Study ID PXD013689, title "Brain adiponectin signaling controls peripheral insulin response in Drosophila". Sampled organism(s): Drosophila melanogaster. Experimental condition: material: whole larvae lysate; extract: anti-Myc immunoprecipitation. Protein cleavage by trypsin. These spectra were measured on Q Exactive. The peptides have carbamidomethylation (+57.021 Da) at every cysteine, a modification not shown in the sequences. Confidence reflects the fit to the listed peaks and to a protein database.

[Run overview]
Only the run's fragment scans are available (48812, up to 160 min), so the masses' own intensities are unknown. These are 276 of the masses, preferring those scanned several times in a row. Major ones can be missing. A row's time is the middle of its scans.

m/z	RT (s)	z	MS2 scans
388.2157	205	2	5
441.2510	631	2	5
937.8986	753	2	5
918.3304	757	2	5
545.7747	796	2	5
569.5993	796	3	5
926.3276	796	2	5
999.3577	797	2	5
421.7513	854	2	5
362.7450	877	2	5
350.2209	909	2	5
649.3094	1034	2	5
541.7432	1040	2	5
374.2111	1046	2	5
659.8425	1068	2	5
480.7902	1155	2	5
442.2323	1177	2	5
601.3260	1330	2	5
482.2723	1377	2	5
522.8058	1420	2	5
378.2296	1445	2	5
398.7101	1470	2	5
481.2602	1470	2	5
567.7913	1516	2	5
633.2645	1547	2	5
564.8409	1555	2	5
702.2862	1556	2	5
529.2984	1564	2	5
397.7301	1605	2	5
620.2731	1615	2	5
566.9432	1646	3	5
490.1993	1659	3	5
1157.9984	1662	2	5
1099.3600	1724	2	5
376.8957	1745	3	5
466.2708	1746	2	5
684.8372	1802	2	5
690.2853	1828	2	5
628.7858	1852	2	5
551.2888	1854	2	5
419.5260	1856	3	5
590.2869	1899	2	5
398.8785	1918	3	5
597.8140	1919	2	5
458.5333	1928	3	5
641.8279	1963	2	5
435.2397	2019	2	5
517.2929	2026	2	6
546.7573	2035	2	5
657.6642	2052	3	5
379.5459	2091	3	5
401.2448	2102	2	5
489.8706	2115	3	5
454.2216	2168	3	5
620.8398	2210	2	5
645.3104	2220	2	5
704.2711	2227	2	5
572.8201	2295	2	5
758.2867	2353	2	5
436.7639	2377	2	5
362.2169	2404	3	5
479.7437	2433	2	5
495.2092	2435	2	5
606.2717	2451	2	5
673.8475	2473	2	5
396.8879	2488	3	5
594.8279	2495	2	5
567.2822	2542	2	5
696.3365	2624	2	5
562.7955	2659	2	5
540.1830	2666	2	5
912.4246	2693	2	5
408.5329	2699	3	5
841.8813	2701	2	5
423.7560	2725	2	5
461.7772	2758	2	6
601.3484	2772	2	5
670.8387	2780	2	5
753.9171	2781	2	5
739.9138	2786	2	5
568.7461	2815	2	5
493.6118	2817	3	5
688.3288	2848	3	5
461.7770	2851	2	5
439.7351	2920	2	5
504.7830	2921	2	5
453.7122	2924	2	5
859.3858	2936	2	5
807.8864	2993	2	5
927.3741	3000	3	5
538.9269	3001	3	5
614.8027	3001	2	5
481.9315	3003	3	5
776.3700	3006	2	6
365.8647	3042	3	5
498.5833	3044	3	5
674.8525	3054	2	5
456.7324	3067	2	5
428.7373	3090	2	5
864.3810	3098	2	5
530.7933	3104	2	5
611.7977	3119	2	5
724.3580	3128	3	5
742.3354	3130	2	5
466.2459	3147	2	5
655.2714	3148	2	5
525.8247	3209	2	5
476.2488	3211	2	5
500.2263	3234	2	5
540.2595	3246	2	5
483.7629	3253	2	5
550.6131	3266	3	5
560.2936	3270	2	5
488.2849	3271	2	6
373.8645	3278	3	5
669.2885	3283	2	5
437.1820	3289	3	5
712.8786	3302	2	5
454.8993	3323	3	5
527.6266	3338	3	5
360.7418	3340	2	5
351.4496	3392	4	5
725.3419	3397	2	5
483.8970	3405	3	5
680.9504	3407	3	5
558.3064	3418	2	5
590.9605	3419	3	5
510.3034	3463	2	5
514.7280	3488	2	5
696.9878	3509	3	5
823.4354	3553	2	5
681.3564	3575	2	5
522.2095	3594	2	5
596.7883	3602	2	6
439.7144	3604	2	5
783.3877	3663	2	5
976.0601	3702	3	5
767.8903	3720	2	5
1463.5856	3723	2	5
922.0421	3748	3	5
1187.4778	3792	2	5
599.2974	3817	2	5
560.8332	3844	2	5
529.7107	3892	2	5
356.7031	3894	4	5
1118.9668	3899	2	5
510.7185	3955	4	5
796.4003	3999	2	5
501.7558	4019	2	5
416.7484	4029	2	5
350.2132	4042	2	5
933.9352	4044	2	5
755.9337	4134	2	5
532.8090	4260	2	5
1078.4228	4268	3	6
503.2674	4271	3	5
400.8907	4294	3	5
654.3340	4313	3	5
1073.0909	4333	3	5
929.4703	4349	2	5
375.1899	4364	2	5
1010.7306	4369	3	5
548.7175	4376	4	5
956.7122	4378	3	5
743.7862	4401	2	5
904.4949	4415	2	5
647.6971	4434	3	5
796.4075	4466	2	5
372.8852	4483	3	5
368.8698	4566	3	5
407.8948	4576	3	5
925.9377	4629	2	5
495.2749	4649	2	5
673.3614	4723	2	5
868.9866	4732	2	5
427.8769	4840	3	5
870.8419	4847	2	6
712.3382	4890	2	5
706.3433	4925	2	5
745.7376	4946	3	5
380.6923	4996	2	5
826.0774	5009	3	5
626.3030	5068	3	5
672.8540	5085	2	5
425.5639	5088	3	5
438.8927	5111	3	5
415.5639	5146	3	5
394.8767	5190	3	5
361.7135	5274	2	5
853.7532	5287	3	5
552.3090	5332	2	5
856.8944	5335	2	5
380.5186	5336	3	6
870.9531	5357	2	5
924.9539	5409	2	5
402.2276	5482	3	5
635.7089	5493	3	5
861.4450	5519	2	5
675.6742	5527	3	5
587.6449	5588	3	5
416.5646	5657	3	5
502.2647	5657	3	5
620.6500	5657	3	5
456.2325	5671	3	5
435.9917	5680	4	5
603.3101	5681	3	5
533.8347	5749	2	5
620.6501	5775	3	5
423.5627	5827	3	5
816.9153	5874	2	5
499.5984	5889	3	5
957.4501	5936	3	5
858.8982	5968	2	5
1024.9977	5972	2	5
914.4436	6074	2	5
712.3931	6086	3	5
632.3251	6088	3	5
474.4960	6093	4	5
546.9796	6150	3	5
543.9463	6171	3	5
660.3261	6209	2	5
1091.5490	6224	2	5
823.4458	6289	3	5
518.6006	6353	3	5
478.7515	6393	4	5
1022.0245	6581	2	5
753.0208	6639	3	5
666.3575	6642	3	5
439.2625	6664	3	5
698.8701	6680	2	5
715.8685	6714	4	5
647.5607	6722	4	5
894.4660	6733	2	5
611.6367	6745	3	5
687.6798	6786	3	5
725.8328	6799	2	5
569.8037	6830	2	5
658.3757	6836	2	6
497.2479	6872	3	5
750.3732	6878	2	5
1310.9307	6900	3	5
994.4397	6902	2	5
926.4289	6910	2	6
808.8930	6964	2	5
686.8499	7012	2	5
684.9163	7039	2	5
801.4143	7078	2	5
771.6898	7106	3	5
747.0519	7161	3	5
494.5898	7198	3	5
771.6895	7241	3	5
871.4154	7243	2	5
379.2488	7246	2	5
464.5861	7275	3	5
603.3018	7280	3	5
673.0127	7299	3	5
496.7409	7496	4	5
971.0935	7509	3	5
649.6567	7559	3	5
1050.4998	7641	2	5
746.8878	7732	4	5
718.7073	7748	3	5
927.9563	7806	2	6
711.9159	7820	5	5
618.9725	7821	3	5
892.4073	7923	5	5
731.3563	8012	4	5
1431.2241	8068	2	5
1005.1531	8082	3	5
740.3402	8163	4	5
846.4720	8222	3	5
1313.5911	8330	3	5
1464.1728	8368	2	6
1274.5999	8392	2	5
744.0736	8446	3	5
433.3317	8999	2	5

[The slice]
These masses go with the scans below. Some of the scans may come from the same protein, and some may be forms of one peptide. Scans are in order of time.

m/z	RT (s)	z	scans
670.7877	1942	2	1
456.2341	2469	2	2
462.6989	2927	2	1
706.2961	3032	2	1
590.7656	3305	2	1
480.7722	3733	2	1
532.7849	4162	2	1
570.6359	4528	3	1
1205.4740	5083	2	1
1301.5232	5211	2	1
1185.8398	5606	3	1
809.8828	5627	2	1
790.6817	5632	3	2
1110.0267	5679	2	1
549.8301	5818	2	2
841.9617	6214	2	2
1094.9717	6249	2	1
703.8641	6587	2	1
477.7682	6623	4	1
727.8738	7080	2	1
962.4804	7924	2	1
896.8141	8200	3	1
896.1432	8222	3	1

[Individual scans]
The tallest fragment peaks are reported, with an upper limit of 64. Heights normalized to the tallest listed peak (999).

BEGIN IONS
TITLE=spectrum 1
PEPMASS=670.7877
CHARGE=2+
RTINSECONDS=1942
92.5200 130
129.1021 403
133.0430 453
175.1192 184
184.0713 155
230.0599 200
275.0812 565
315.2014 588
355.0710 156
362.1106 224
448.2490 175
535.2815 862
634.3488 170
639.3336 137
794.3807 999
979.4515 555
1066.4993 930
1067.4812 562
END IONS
Matches:
- CNSGQCVSSSVR [99%]
Annotated peaks:
ion	m/z
a1	133.0430
y1	175.1192
b2	275.0812
b3	362.1106
y4	448.2490
y5	535.2815
y6	634.3488
y7	794.3807
y9	979.4515
y10	1066.4993

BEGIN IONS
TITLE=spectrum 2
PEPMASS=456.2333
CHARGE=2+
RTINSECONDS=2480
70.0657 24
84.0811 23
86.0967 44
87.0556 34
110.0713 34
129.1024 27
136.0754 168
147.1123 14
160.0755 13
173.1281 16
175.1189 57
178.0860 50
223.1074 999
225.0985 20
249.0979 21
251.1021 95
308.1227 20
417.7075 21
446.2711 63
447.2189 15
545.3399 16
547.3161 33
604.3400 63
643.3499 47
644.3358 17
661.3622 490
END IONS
Matches:
- SYGGTGTLR [99%]
Annotated peaks:
ion	m/z
immonium L/I	86.0967
immonium Y	136.0754
y1	175.1189
a2	223.1074
b2	251.1021
b3	308.1227
y4	446.2711
y5	547.3161
y6	604.3400
y7-H2O	643.3499
y7-NH3	644.3358
y7	661.3622

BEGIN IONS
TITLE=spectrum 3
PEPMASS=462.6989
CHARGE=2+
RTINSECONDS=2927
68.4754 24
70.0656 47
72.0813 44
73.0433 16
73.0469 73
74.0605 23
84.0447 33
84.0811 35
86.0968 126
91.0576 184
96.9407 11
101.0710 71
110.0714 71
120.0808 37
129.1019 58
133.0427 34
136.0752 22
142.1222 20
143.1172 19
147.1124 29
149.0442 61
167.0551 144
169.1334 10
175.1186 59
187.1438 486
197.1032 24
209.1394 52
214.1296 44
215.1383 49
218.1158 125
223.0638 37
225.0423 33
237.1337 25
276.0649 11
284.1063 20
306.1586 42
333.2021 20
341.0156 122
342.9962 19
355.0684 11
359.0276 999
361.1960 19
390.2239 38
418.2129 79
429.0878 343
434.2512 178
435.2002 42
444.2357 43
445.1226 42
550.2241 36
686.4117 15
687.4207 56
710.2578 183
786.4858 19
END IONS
Matches:
- TICDEMR [99%]
Annotated peaks:
ion	m/z
a1	74.0605
immonium E-H2O	84.0447
immonium L/I	86.0968
immonium C(cam)	133.0427
y1	175.1186
a2	187.1438
b2	215.1383
y2	306.1586
y3	435.2002
y4	550.2241
y5	710.2578

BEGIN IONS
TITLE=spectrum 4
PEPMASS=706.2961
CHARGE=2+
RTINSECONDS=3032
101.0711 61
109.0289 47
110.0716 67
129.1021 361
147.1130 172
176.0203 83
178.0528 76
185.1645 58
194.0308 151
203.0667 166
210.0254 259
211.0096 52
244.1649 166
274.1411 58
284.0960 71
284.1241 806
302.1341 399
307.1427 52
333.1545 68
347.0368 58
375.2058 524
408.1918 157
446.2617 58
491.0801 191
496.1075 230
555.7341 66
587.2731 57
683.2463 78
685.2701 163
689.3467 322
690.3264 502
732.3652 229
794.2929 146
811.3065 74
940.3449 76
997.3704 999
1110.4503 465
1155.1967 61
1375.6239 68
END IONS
Matches:
- DSVIGEQCDTCK [99%]
Annotated peaks:
ion	m/z
immonium Q	101.0711
y1-H2O	129.1021
y1	147.1130
b2	203.0667
a3	274.1411
b3-H2O	284.1241
b3	302.1341
y2	307.1427
y3	408.1918
y9 2+	555.7341
y5	683.2463
y6-NH3	794.2929
y6	811.3065
y7	940.3449
y8	997.3704
y9	1110.4503

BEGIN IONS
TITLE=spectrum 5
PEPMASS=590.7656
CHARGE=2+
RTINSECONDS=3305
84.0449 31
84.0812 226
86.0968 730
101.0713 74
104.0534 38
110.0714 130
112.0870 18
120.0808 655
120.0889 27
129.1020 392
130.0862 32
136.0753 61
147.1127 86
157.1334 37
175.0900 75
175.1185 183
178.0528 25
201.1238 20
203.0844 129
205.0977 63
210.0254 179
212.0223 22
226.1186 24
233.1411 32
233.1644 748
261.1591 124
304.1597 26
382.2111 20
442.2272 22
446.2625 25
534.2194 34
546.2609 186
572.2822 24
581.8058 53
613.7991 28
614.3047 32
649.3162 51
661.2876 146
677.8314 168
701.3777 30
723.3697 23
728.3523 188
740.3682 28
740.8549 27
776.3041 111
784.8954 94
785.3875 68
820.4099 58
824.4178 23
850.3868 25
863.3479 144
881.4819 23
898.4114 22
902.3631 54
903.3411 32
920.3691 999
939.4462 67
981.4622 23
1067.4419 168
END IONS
Matches:
- LFGSDDNQER [99%]
Annotated peaks:
ion	m/z
immonium E-H2O	84.0449
immonium L/I	86.0968
immonium Q	101.0713
immonium R-NH3	112.0870
immonium F	120.0808
y1	175.1185
internal-FG	205.0977
a2	233.1644
b2	261.1591
y2	304.1597
y9 2+	534.2194
y4	546.2609
y5	661.2876
y7	863.3479
y8-H2O	902.3631
y8-NH3	903.3411
y8	920.3691
y9	1067.4419

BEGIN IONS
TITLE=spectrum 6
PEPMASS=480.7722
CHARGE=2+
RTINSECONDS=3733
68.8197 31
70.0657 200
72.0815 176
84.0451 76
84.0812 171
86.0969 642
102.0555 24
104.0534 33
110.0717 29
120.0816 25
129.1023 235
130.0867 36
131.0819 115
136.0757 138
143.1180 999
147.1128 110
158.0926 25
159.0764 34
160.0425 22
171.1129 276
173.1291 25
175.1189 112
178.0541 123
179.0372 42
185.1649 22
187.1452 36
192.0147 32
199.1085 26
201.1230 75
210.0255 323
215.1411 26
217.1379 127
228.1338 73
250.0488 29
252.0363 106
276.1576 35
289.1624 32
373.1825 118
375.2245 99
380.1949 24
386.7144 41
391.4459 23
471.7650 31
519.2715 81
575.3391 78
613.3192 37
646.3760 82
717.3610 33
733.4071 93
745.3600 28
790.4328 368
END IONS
Matches:
- GLGSASLVEK [99%]
Annotated peaks:
ion	m/z
immonium V	72.0815
immonium E-H2O	84.0451
immonium K-NH3	84.0812
immonium L/I	86.0969
immonium E	102.0555
y1-H2O	129.1023
y1-NH3	130.0867
internal-SA-CO	131.0819
a2	143.1180
y1	147.1128
internal-SA	159.0764
b2	171.1129
internal-SL-CO	173.1291
internal-SL	201.1230
b3	228.1338
y2	276.1576
y3	375.2245
y8-H2O 2+	386.7144
precursor-H2O 2+	471.7650
y5	575.3391
y6	646.3760
y7	733.4071
y8	790.4328

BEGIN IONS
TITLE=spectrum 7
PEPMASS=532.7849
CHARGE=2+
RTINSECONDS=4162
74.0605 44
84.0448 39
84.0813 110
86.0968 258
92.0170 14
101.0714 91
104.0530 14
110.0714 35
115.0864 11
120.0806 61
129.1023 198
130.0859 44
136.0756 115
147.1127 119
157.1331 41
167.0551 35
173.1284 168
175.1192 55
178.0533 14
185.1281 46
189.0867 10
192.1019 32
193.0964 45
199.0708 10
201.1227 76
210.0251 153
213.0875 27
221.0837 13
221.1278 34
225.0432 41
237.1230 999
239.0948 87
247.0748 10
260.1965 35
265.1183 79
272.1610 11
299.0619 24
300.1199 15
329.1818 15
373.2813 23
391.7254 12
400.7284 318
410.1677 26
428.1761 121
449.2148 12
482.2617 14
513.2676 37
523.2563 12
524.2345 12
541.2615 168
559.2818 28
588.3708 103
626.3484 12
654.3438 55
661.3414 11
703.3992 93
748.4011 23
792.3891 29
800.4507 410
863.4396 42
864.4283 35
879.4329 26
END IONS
Matches:
- TYPDSQIIK [99%]
Annotated peaks:
ion	m/z
a1	74.0605
immonium Q-NH3	84.0448
immonium K-NH3	84.0813
immonium L/I	86.0968
immonium Q	101.0714
y1-H2O	129.1023
y1-NH3	130.0859
immonium Y	136.0756
y1	147.1127
internal-PD	213.0875
a2	237.1230
y2	260.1965
b2	265.1183
internal-PDS	300.1199
internal-SQI	329.1818
y3	373.2813
y7-H2O 2+	391.7254
y7 2+	400.7284
internal-PDSQ	428.1761
y8 2+	482.2617
internal-PDSQI	541.2615
y5	588.3708
internal-PDSQII	654.3438
y6	703.3992
y7	800.4507

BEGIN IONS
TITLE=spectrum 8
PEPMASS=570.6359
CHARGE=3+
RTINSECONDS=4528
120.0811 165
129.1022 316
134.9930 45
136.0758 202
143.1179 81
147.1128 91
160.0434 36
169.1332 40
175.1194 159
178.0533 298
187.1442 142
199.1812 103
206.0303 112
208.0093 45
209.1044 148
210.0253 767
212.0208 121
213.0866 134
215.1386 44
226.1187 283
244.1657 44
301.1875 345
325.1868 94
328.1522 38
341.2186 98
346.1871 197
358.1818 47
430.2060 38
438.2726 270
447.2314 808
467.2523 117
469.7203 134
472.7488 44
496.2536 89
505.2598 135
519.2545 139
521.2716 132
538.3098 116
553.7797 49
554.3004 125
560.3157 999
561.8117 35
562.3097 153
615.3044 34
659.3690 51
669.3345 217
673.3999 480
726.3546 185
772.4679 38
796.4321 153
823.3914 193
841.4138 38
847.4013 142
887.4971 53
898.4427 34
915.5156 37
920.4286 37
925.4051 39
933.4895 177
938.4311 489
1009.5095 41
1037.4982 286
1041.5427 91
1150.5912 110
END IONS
Matches:
- GSGRPVN(+0.98)GPDVIITGNR [99%]
Annotated peaks:
ion	m/z
y1	175.1194
internal-IT-CO	187.1442
internal-PD	213.0866
internal-IT	215.1386
y3	346.1871
b4	358.1818
y4-NH3	430.2060
y4	447.2314
b10 2+	469.7203
b11 2+	519.2545
b6	554.3004
y5	560.3157
b7	669.3345
y6	673.3999
b8	726.3546
y7	772.4679
y8	887.4971
b10-H2O	920.4286
b10	938.4311
a11	1009.5095
b11	1037.4982
b12	1150.5912

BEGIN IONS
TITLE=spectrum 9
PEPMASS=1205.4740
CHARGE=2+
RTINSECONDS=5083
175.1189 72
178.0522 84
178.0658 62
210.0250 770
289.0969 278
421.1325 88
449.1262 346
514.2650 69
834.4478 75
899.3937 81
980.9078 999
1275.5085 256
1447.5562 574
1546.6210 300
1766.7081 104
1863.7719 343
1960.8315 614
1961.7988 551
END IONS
Matches:
- CQCPPGYVGDSCESCASGYVR isolated at M+1 [90%]
Annotated peaks:
ion	m/z
y1	175.1189
b2	289.0969
a3	421.1325
b3	449.1262
internal-PPGYV	514.2650
y8	899.3937
y18 2+	980.9078
y11	1275.5085
y13	1447.5562
y14	1546.6210
y16	1766.7081
y17	1863.7719
y18	1960.8315

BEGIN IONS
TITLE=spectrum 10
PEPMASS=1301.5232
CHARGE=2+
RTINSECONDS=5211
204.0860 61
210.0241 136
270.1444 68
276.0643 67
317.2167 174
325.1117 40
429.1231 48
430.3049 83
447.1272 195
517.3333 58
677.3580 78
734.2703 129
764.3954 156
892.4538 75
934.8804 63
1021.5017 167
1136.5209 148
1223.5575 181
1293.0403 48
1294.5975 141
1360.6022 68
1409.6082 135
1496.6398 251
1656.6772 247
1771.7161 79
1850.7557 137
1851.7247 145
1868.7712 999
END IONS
Matches:
- SSICDGNPDCSDASDEQSCSLGLK [99%]
Annotated peaks:
ion	m/z
b3-H2O	270.1444
internal-CD	276.0643
y3	317.2167
y4	430.3049
internal-CDGN	447.1272
y5	517.3333
y6	677.3580
b7	734.2703
y7	764.3954
y8	892.4538
y17 2+	934.8804
y9	1021.5017
y10	1136.5209
y11	1223.5575
y12	1294.5975
y13	1409.6082
y14	1496.6398
y15	1656.6772
y16	1771.7161
y17-H2O	1850.7557
y17-NH3	1851.7247
y17	1868.7712

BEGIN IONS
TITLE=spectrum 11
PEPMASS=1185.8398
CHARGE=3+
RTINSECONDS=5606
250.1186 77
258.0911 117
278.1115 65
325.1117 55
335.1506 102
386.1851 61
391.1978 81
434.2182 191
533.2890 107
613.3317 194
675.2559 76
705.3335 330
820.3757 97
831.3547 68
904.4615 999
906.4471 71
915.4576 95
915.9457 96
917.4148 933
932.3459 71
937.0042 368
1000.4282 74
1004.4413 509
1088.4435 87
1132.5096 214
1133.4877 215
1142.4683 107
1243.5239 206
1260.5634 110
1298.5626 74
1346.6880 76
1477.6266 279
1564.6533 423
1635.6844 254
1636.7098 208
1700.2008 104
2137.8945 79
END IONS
Matches:
- GVPCKECPCPLTGSNNFASGCQQSPDGDVVCR isolated at M+2 [75%]
- GVPCKECPCPLTGSN(+0.98)NFASGCQQSPDGDVVCR isolated at M+1 [5%]
- something unlisted [20%]
Annotated peaks under the best match:
ion	m/z
internal-PC	258.0911
y2	335.1506
internal-PCK	386.1851
y3	434.2182
y4	533.2890
internal-PCKEC	675.2559
y6	705.3335
y7	820.3757
b7	831.3547
y8	917.4148
y9	1004.4413
b9	1088.4435
y10	1132.5096
y11-NH3	1243.5239
y11	1260.5634
b11	1298.5626
y13	1477.6266
y14	1564.6533
y15	1635.6844
y20-NH3	2137.8945

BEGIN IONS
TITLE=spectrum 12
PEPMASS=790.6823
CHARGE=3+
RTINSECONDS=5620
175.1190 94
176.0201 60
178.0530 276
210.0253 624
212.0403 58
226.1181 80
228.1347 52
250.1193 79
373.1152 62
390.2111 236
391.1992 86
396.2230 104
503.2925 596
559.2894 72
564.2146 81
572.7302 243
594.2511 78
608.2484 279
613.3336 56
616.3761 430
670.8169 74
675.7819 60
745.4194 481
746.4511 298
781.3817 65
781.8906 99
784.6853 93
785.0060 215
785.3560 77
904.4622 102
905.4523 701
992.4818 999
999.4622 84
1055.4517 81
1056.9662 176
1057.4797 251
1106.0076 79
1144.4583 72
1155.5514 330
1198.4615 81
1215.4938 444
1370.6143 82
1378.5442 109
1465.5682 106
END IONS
Matches:
- CPDMRPQDSGAYSCEIINTR [99%]
Annotated peaks:
ion	m/z
y1	175.1190
internal-PQ	226.1181
internal-IN	228.1347
b3	373.1152
y3	390.2111
y4	503.2925
b10-NH3 2+	564.2146
b10 2+	572.7302
b11 2+	608.2484
y5	616.3761
y6	745.4194
precursor-H2O 3+	784.6853
precursor-NH3 3+	785.0060
y7	905.4523
y8	992.4818
y17 2+	999.4622
y18 2+	1056.9662
b10	1144.4583
y9	1155.5514
b11-NH3	1198.4615
b11	1215.4938
y12	1370.6143
b12	1378.5442
b13	1465.5682

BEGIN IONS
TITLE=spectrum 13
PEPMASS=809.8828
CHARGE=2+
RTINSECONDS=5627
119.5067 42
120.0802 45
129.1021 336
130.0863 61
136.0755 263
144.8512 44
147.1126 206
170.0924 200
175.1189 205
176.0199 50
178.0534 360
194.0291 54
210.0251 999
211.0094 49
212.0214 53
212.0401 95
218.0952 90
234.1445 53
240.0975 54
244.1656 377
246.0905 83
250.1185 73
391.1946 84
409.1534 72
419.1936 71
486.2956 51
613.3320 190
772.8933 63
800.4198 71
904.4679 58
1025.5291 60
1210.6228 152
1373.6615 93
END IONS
Matches:
- NMYTYTHTSYLPK [85%]
- something unlisted [15%]
Annotated peaks:
ion	m/z
y1-H2O	129.1021
y1-NH3	130.0863
immonium Y	136.0755
y1	147.1126
a2	218.0952
y2	244.1656
b2	246.0905
b3	409.1534
y11	1373.6615

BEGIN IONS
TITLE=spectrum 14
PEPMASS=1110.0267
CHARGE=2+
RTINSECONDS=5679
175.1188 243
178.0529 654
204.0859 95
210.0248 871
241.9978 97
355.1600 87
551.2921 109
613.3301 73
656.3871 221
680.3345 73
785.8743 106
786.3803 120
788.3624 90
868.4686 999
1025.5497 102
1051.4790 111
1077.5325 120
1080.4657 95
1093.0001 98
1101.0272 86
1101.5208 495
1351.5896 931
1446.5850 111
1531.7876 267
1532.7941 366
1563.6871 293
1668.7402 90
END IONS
Matches:
- LIWSRPDGNENQEEYNVR [90%]
Annotated peaks:
ion	m/z
y1	175.1188
y4	551.2921
b5	656.3871
y5	680.3345
b7	868.4686
y8	1051.4790
precursor-H2O 2+	1101.0272
precursor-NH3 2+	1101.5208
y11	1351.5896

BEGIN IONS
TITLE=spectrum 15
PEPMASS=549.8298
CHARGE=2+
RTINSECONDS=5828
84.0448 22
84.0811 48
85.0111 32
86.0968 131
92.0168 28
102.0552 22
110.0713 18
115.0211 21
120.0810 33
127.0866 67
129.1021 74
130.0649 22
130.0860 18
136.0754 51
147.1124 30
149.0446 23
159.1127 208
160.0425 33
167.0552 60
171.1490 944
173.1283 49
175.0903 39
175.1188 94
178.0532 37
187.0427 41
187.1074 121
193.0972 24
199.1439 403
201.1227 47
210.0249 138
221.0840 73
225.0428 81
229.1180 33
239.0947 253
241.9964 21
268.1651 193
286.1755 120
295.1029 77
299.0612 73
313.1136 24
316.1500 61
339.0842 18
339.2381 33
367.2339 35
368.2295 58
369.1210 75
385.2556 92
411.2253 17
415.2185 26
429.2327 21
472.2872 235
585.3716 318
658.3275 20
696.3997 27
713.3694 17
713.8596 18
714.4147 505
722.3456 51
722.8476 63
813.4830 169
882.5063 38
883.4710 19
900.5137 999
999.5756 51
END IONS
Matches:
- VVSVELSPLR [99%]
Annotated peaks:
ion	m/z
immonium E-H2O	84.0448
immonium L/I	86.0968
immonium E	102.0552
internal-VS-CO	159.1127
a2	171.1490
internal-LS-CO	173.1283
y1	175.1188
internal-VS	187.1074
b2	199.1439
internal-LS	201.1227
internal-VE	229.1180
b3-H2O	268.1651
b3	286.1755
internal-SVE	316.1500
b4-H2O	367.2339
y3-NH3	368.2295
y3	385.2556
internal-VSVE	415.2185
internal-SVEL	429.2327
y4	472.2872
y5	585.3716
y7	813.4830
y8-H2O	882.5063
y8	900.5137
y9	999.5756

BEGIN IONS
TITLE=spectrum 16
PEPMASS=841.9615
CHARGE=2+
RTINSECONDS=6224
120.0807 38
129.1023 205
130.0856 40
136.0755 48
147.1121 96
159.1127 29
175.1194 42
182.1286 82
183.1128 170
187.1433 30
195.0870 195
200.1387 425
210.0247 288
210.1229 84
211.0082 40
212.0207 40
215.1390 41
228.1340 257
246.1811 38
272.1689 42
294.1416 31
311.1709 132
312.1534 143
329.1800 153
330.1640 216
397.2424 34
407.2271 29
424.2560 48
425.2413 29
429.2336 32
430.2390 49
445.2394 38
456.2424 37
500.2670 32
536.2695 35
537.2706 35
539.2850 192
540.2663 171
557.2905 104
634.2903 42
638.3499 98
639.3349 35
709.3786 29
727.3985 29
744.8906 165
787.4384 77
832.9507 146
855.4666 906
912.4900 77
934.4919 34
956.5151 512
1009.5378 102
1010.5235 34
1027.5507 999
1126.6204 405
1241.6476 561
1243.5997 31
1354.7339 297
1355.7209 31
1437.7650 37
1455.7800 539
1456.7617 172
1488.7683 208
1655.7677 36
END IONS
Matches:
- QVTLDVATPTNLGTPR [99%]
Annotated peaks:
ion	m/z
y1	175.1194
internal-TL-CO	187.1433
a2	200.1387
b2-H2O	210.1229
internal-TL	215.1390
b2	228.1340
y2	272.1689
b3-H2O	311.1709
b3-NH3	312.1534
b3	329.1800
internal-TLD	330.1640
b4-H2O	424.2560
b4-NH3	425.2413
internal-VTLD	429.2336
y4	430.2390
b5-H2O	539.2850
b5-NH3	540.2663
b5	557.2905
b6-H2O	638.3499
b6-NH3	639.3349
b7	727.3985
precursor-H2O 2+	832.9507
y8	855.4666
y9	956.5151
y10-NH3	1010.5235
y10	1027.5507
y11	1126.6204
y12	1241.6476
y13	1354.7339
y14-H2O	1437.7650
y14	1455.7800

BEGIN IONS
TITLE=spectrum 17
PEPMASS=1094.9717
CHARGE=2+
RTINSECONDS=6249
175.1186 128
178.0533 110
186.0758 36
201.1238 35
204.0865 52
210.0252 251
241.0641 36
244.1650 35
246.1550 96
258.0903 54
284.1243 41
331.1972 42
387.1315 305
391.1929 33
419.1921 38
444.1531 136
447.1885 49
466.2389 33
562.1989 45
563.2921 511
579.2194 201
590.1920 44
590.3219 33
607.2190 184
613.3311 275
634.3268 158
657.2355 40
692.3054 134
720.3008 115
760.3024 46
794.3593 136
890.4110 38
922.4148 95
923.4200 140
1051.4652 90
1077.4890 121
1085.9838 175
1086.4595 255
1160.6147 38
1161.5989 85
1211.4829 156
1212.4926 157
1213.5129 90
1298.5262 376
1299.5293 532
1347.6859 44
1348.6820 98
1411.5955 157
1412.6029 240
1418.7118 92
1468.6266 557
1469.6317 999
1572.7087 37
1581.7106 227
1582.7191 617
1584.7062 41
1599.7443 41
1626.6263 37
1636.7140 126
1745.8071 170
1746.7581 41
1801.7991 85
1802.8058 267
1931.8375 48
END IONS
Matches:
- CPEGYLGLSCEQCAPGYAR isolated at M+1 [99%]
Annotated peaks:
ion	m/z
y1	175.1186
y2	246.1550
b2	258.0903
internal-PEG	284.1243
b3	387.1315
b4	444.1531
internal-PEGY	447.1885
y4	466.2389
y5	563.2921
a5	579.2194
b5	607.2190
y6	634.3268
a6	692.3054
b6	720.3008
y7	794.3593
b8	890.4110
y8	922.4148
y8 isotope	923.4200
y9	1051.4652
y10	1211.4829
y10 isotope	1212.4926
y11	1298.5262
y11 isotope	1299.5293
y12	1411.5955
y12 isotope	1412.6029
y13	1468.6266
y13 isotope	1469.6317
y14	1581.7106
y14 isotope	1582.7191
y16	1801.7991
y16 isotope	1802.8058

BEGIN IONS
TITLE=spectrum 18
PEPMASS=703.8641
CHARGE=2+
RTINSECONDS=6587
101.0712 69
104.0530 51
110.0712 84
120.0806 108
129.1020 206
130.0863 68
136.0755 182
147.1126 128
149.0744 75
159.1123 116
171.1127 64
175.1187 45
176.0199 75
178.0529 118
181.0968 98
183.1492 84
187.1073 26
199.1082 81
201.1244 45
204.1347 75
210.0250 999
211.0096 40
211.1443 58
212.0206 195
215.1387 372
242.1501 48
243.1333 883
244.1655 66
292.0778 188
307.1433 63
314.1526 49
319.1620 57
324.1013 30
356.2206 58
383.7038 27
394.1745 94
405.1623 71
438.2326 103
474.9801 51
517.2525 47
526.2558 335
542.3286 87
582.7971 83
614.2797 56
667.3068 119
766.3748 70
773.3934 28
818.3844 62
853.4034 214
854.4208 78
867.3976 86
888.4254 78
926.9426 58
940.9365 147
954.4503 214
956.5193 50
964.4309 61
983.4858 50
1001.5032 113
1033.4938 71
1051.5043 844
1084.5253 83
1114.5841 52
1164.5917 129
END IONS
Matches:
- IELPTSVNDFGSK [99%]
Annotated peaks:
ion	m/z
immonium F	120.0806
y1-H2O	129.1020
y1-NH3	130.0863
y1	147.1126
internal-SV-CO	159.1123
internal-PT-CO	171.1127
internal-PT-H2O	181.0968
internal-LP-CO	183.1492
internal-SV	187.1073
internal-PT	199.1082
internal-LP	211.1443
a2	215.1387
b2	243.1333
b3	356.2206
y4	438.2326
y10-H2O 2+	517.2525
y10 2+	526.2558
y11 2+	582.7971
internal-PTSVND	614.2797
y6	667.3068
y7	766.3748
y8	853.4034
y9	954.4503
y10-H2O	1033.4938
y10	1051.5043
y11	1164.5917

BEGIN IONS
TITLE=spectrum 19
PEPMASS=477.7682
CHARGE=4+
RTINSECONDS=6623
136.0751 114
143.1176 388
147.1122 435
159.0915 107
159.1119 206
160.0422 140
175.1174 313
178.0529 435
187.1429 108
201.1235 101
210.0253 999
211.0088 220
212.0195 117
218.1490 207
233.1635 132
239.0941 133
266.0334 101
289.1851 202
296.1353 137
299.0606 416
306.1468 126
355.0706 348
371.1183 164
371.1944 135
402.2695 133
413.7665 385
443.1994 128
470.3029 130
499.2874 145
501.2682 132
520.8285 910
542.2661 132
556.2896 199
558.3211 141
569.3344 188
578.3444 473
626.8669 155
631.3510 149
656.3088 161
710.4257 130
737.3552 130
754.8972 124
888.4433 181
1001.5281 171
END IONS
Matches:
- GTHFVNPDTIVTVRPVR [99%]
Annotated peaks:
ion	m/z
y1	175.1174
b3	296.1353
y7 2+	413.7665
b4	443.1994
y8 2+	470.3029
y9 2+	520.8285
b5	542.2661
y10-H2O 2+	569.3344
y10 2+	578.3444
y11 2+	626.8669
b6	656.3088
y6-NH3	710.4257

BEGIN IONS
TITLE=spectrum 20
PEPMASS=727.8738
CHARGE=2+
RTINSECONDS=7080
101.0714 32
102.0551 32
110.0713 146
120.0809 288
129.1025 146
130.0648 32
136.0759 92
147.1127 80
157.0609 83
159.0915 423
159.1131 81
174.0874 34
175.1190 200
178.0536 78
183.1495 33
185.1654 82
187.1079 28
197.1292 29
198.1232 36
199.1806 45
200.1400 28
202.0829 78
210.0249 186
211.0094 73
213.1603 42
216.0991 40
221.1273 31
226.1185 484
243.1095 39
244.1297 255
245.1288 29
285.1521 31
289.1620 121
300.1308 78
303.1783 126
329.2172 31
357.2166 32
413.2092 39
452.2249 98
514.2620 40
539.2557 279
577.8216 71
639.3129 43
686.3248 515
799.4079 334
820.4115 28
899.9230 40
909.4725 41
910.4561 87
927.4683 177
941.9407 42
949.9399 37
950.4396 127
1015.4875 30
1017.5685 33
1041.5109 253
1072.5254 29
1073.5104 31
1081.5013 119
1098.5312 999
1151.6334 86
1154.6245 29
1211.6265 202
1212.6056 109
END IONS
Matches:
- GSVLGNQLFSYGGR [99%]
Annotated peaks:
ion	m/z
immonium Q	101.0714
immonium F	120.0809
immonium Y	136.0759
internal-SV-CO	159.1131
y1	175.1190
internal-VL-CO	185.1654
internal-SV	187.1079
internal-VL	213.1603
b3-H2O	226.1185
internal-NQ	243.1095
b3	244.1297
y3	289.1620
internal-GNQ	300.1308
a4	329.2172
b4	357.2166
y4	452.2249
y5	539.2557
b7-NH3	639.3129
y6	686.3248
y7	799.4079
y8	927.4683
y9	1041.5109
y10-NH3	1081.5013
y10	1098.5312
y11	1211.6265

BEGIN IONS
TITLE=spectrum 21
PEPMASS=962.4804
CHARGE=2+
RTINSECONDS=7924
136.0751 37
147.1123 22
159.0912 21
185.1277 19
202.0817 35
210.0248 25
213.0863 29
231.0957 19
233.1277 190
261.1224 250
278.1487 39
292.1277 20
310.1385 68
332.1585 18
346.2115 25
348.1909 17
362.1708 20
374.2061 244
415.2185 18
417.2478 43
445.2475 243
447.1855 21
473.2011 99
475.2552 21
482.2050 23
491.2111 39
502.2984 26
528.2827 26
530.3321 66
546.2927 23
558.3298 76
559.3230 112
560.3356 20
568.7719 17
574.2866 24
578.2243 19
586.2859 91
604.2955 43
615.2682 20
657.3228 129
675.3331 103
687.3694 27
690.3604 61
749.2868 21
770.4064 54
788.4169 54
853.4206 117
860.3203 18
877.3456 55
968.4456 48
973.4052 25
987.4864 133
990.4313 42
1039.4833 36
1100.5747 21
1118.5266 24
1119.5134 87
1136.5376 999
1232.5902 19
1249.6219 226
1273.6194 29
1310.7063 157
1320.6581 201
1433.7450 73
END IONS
Matches:
- ETPYLALPADYMGNQLK [99%]
Annotated peaks:
ion	m/z
immonium Y	136.0751
y1	147.1123
internal-LA	185.1277
b2-H2O	213.0863
b2	231.0957
internal-PY-CO	233.1277
internal-PY	261.1224
b3-H2O	310.1385
internal-YLA	348.1909
internal-TPY	362.1708
internal-PYL	374.2061
internal-PADY	447.1855
b4-H2O	473.2011
internal-TPYL	475.2552
b4	491.2111
y4	502.2984
internal-PYLAL	558.3298
y5	559.3230
y10 2+	568.7719
internal-PADYM	578.2243
b5-H2O	586.2859
b5	604.2955
b6-H2O	657.3228
b6	675.3331
y6	690.3604
b7-H2O	770.4064
b7	788.4169
y7	853.4206
y8	968.4456
y9	1039.4833
y10-H2O	1118.5266
y10-NH3	1119.5134
y10	1136.5376
y11-NH3	1232.5902
y11	1249.6219
y12	1320.6581
y13	1433.7450

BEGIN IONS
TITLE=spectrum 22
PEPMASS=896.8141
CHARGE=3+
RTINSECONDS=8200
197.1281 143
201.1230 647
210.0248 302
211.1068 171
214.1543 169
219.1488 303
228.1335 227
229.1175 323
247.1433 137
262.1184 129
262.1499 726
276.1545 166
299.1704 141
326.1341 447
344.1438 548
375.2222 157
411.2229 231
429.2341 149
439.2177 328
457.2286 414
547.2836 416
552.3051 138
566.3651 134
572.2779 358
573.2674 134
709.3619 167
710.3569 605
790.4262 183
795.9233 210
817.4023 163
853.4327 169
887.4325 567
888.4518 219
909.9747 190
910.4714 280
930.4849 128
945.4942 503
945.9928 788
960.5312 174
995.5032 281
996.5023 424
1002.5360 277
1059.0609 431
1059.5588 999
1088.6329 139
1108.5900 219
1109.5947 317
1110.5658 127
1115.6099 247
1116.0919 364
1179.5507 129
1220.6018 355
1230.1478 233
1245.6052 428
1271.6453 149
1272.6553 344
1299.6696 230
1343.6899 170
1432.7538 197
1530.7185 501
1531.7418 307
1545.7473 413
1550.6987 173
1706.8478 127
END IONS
Matches:
- EVDLINIALDSAGTADKGLGSASLVEK isolated at M+2 [90%]
- EVDLIN(+0.98)IALDSAGTADKGLGSASLVEK isolated at M+1 [10%]
Annotated peaks under the best match:
ion	m/z
a2	201.1230
b2-H2O	211.1068
internal-GLG	228.1335
b2	229.1175
y2	276.1545
internal-NIA	299.1704
b3-H2O	326.1341
b3	344.1438
y3	375.2222
a4	429.2341
b4-H2O	439.2177
b4	457.2286
b5-H2O	552.3051
y8	790.4262
y17 2+	795.9233
y18 2+	853.4327
y19 2+	909.9747
y19 2+ isotope	910.4714
y20 2+	945.4942
y20 2+ isotope	945.9928
y10	960.5312
y22 2+	1059.0609
y22 2+ isotope	1059.5588
y11	1088.6329
y23 2+	1115.6099
y15	1432.7538

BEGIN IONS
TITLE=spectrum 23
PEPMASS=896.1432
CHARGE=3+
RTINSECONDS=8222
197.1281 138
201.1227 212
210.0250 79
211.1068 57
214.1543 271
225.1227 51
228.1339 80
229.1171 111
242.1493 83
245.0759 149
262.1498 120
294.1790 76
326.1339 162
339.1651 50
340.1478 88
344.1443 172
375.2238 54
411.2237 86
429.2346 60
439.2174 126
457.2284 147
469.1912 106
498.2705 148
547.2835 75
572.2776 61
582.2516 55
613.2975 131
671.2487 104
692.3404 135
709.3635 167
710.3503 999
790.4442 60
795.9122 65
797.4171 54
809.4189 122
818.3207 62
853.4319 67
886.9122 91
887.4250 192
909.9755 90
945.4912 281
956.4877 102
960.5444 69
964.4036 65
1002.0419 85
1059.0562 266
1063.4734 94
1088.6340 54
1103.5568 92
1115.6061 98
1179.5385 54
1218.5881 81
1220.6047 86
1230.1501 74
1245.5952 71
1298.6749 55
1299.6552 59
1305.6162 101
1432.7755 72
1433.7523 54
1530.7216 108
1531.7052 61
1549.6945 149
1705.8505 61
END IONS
Matches:
- EVDLINIALDSAGTADKGLGSASLVEK [99%]
Annotated peaks:
ion	m/z
a2	201.1227
b2-H2O	211.1068
internal-GLG	228.1339
b2	229.1171
b3-H2O	326.1339
b3	344.1443
y3	375.2238
a4	429.2346
b4-H2O	439.2174
b4	457.2284
y8	790.4442
y17 2+	795.9122
y18 2+	853.4319
y19 2+	909.9755
y20 2+	945.4912
y10	960.5444
y21 2+	1002.0419
y22 2+	1059.0562
y11	1088.6340
y23 2+	1115.6061
y15	1432.7755
y18	1705.8505

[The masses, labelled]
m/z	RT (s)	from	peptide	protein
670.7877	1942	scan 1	CNSGQCVSSSVR	trol
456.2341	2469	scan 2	SYGGTGTLR	trol
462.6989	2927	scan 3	TICDEMR	trol
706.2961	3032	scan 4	DSVIGEQCDTCK	trol
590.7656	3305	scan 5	LFGSDDNQER	trol
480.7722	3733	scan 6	GLGSASLVEK	trol
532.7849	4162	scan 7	TYPDSQIIK	trol
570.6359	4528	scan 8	GSGRPVN(+0.98)GPDVIITGNR	trol
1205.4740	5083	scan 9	CQCPPGYVGDSCESCASGYVR isolated at M+1	trol
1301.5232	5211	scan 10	SSICDGNPDCSDASDEQSCSLGLK	trol
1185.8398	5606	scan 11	GVPCKECPCPLTGSNNFASGCQQSPDGDVVCR isolated at M+2 (uncertain)	trol
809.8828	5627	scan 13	NMYTYTHTSYLPK	trol
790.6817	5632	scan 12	CPDMRPQDSGAYSCEIINTR	trol
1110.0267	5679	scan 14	LIWSRPDGNENQEEYNVR	trol
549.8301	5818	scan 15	VVSVELSPLR	trol
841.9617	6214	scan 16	QVTLDVATPTNLGTPR	trol
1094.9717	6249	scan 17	CPEGYLGLSCEQCAPGYAR isolated at M+1	trol
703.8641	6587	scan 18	IELPTSVNDFGSK	trol
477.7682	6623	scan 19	GTHFVNPDTIVTVRPVR	trol
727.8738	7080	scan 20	GSVLGNQLFSYGGR	trol
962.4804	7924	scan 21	ETPYLALPADYMGNQLK	trol
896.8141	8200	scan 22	EVDLINIALDSAGTADKGLGSASLVEK isolated at M+2	trol
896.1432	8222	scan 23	EVDLINIALDSAGTADKGLGSASLVEK	trol

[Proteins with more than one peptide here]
- Scans 1, 2, 3, 4, 5, 6, 7, 8, 9, 10, 11, 12, 13, 14, 15, 16, 17, 18, 19, 20, 21, 22 and 23: 22 peptides of Terribly reduced optic lobes, isoform BD (trol, A0ACD4DAU3). These scans cover residues 131-140, 299-311, 419-425, 1299-1310, 1342-1350, 1455-1478, 1608-1653, 1703-1712, 1745-1761, 1775-1791, 1853-1900, 1929-1960, 2014-2025, 2229-2244, 2253-2271, 2452-2464, 2470-2483 and 2511-2528 of its 4489 residues.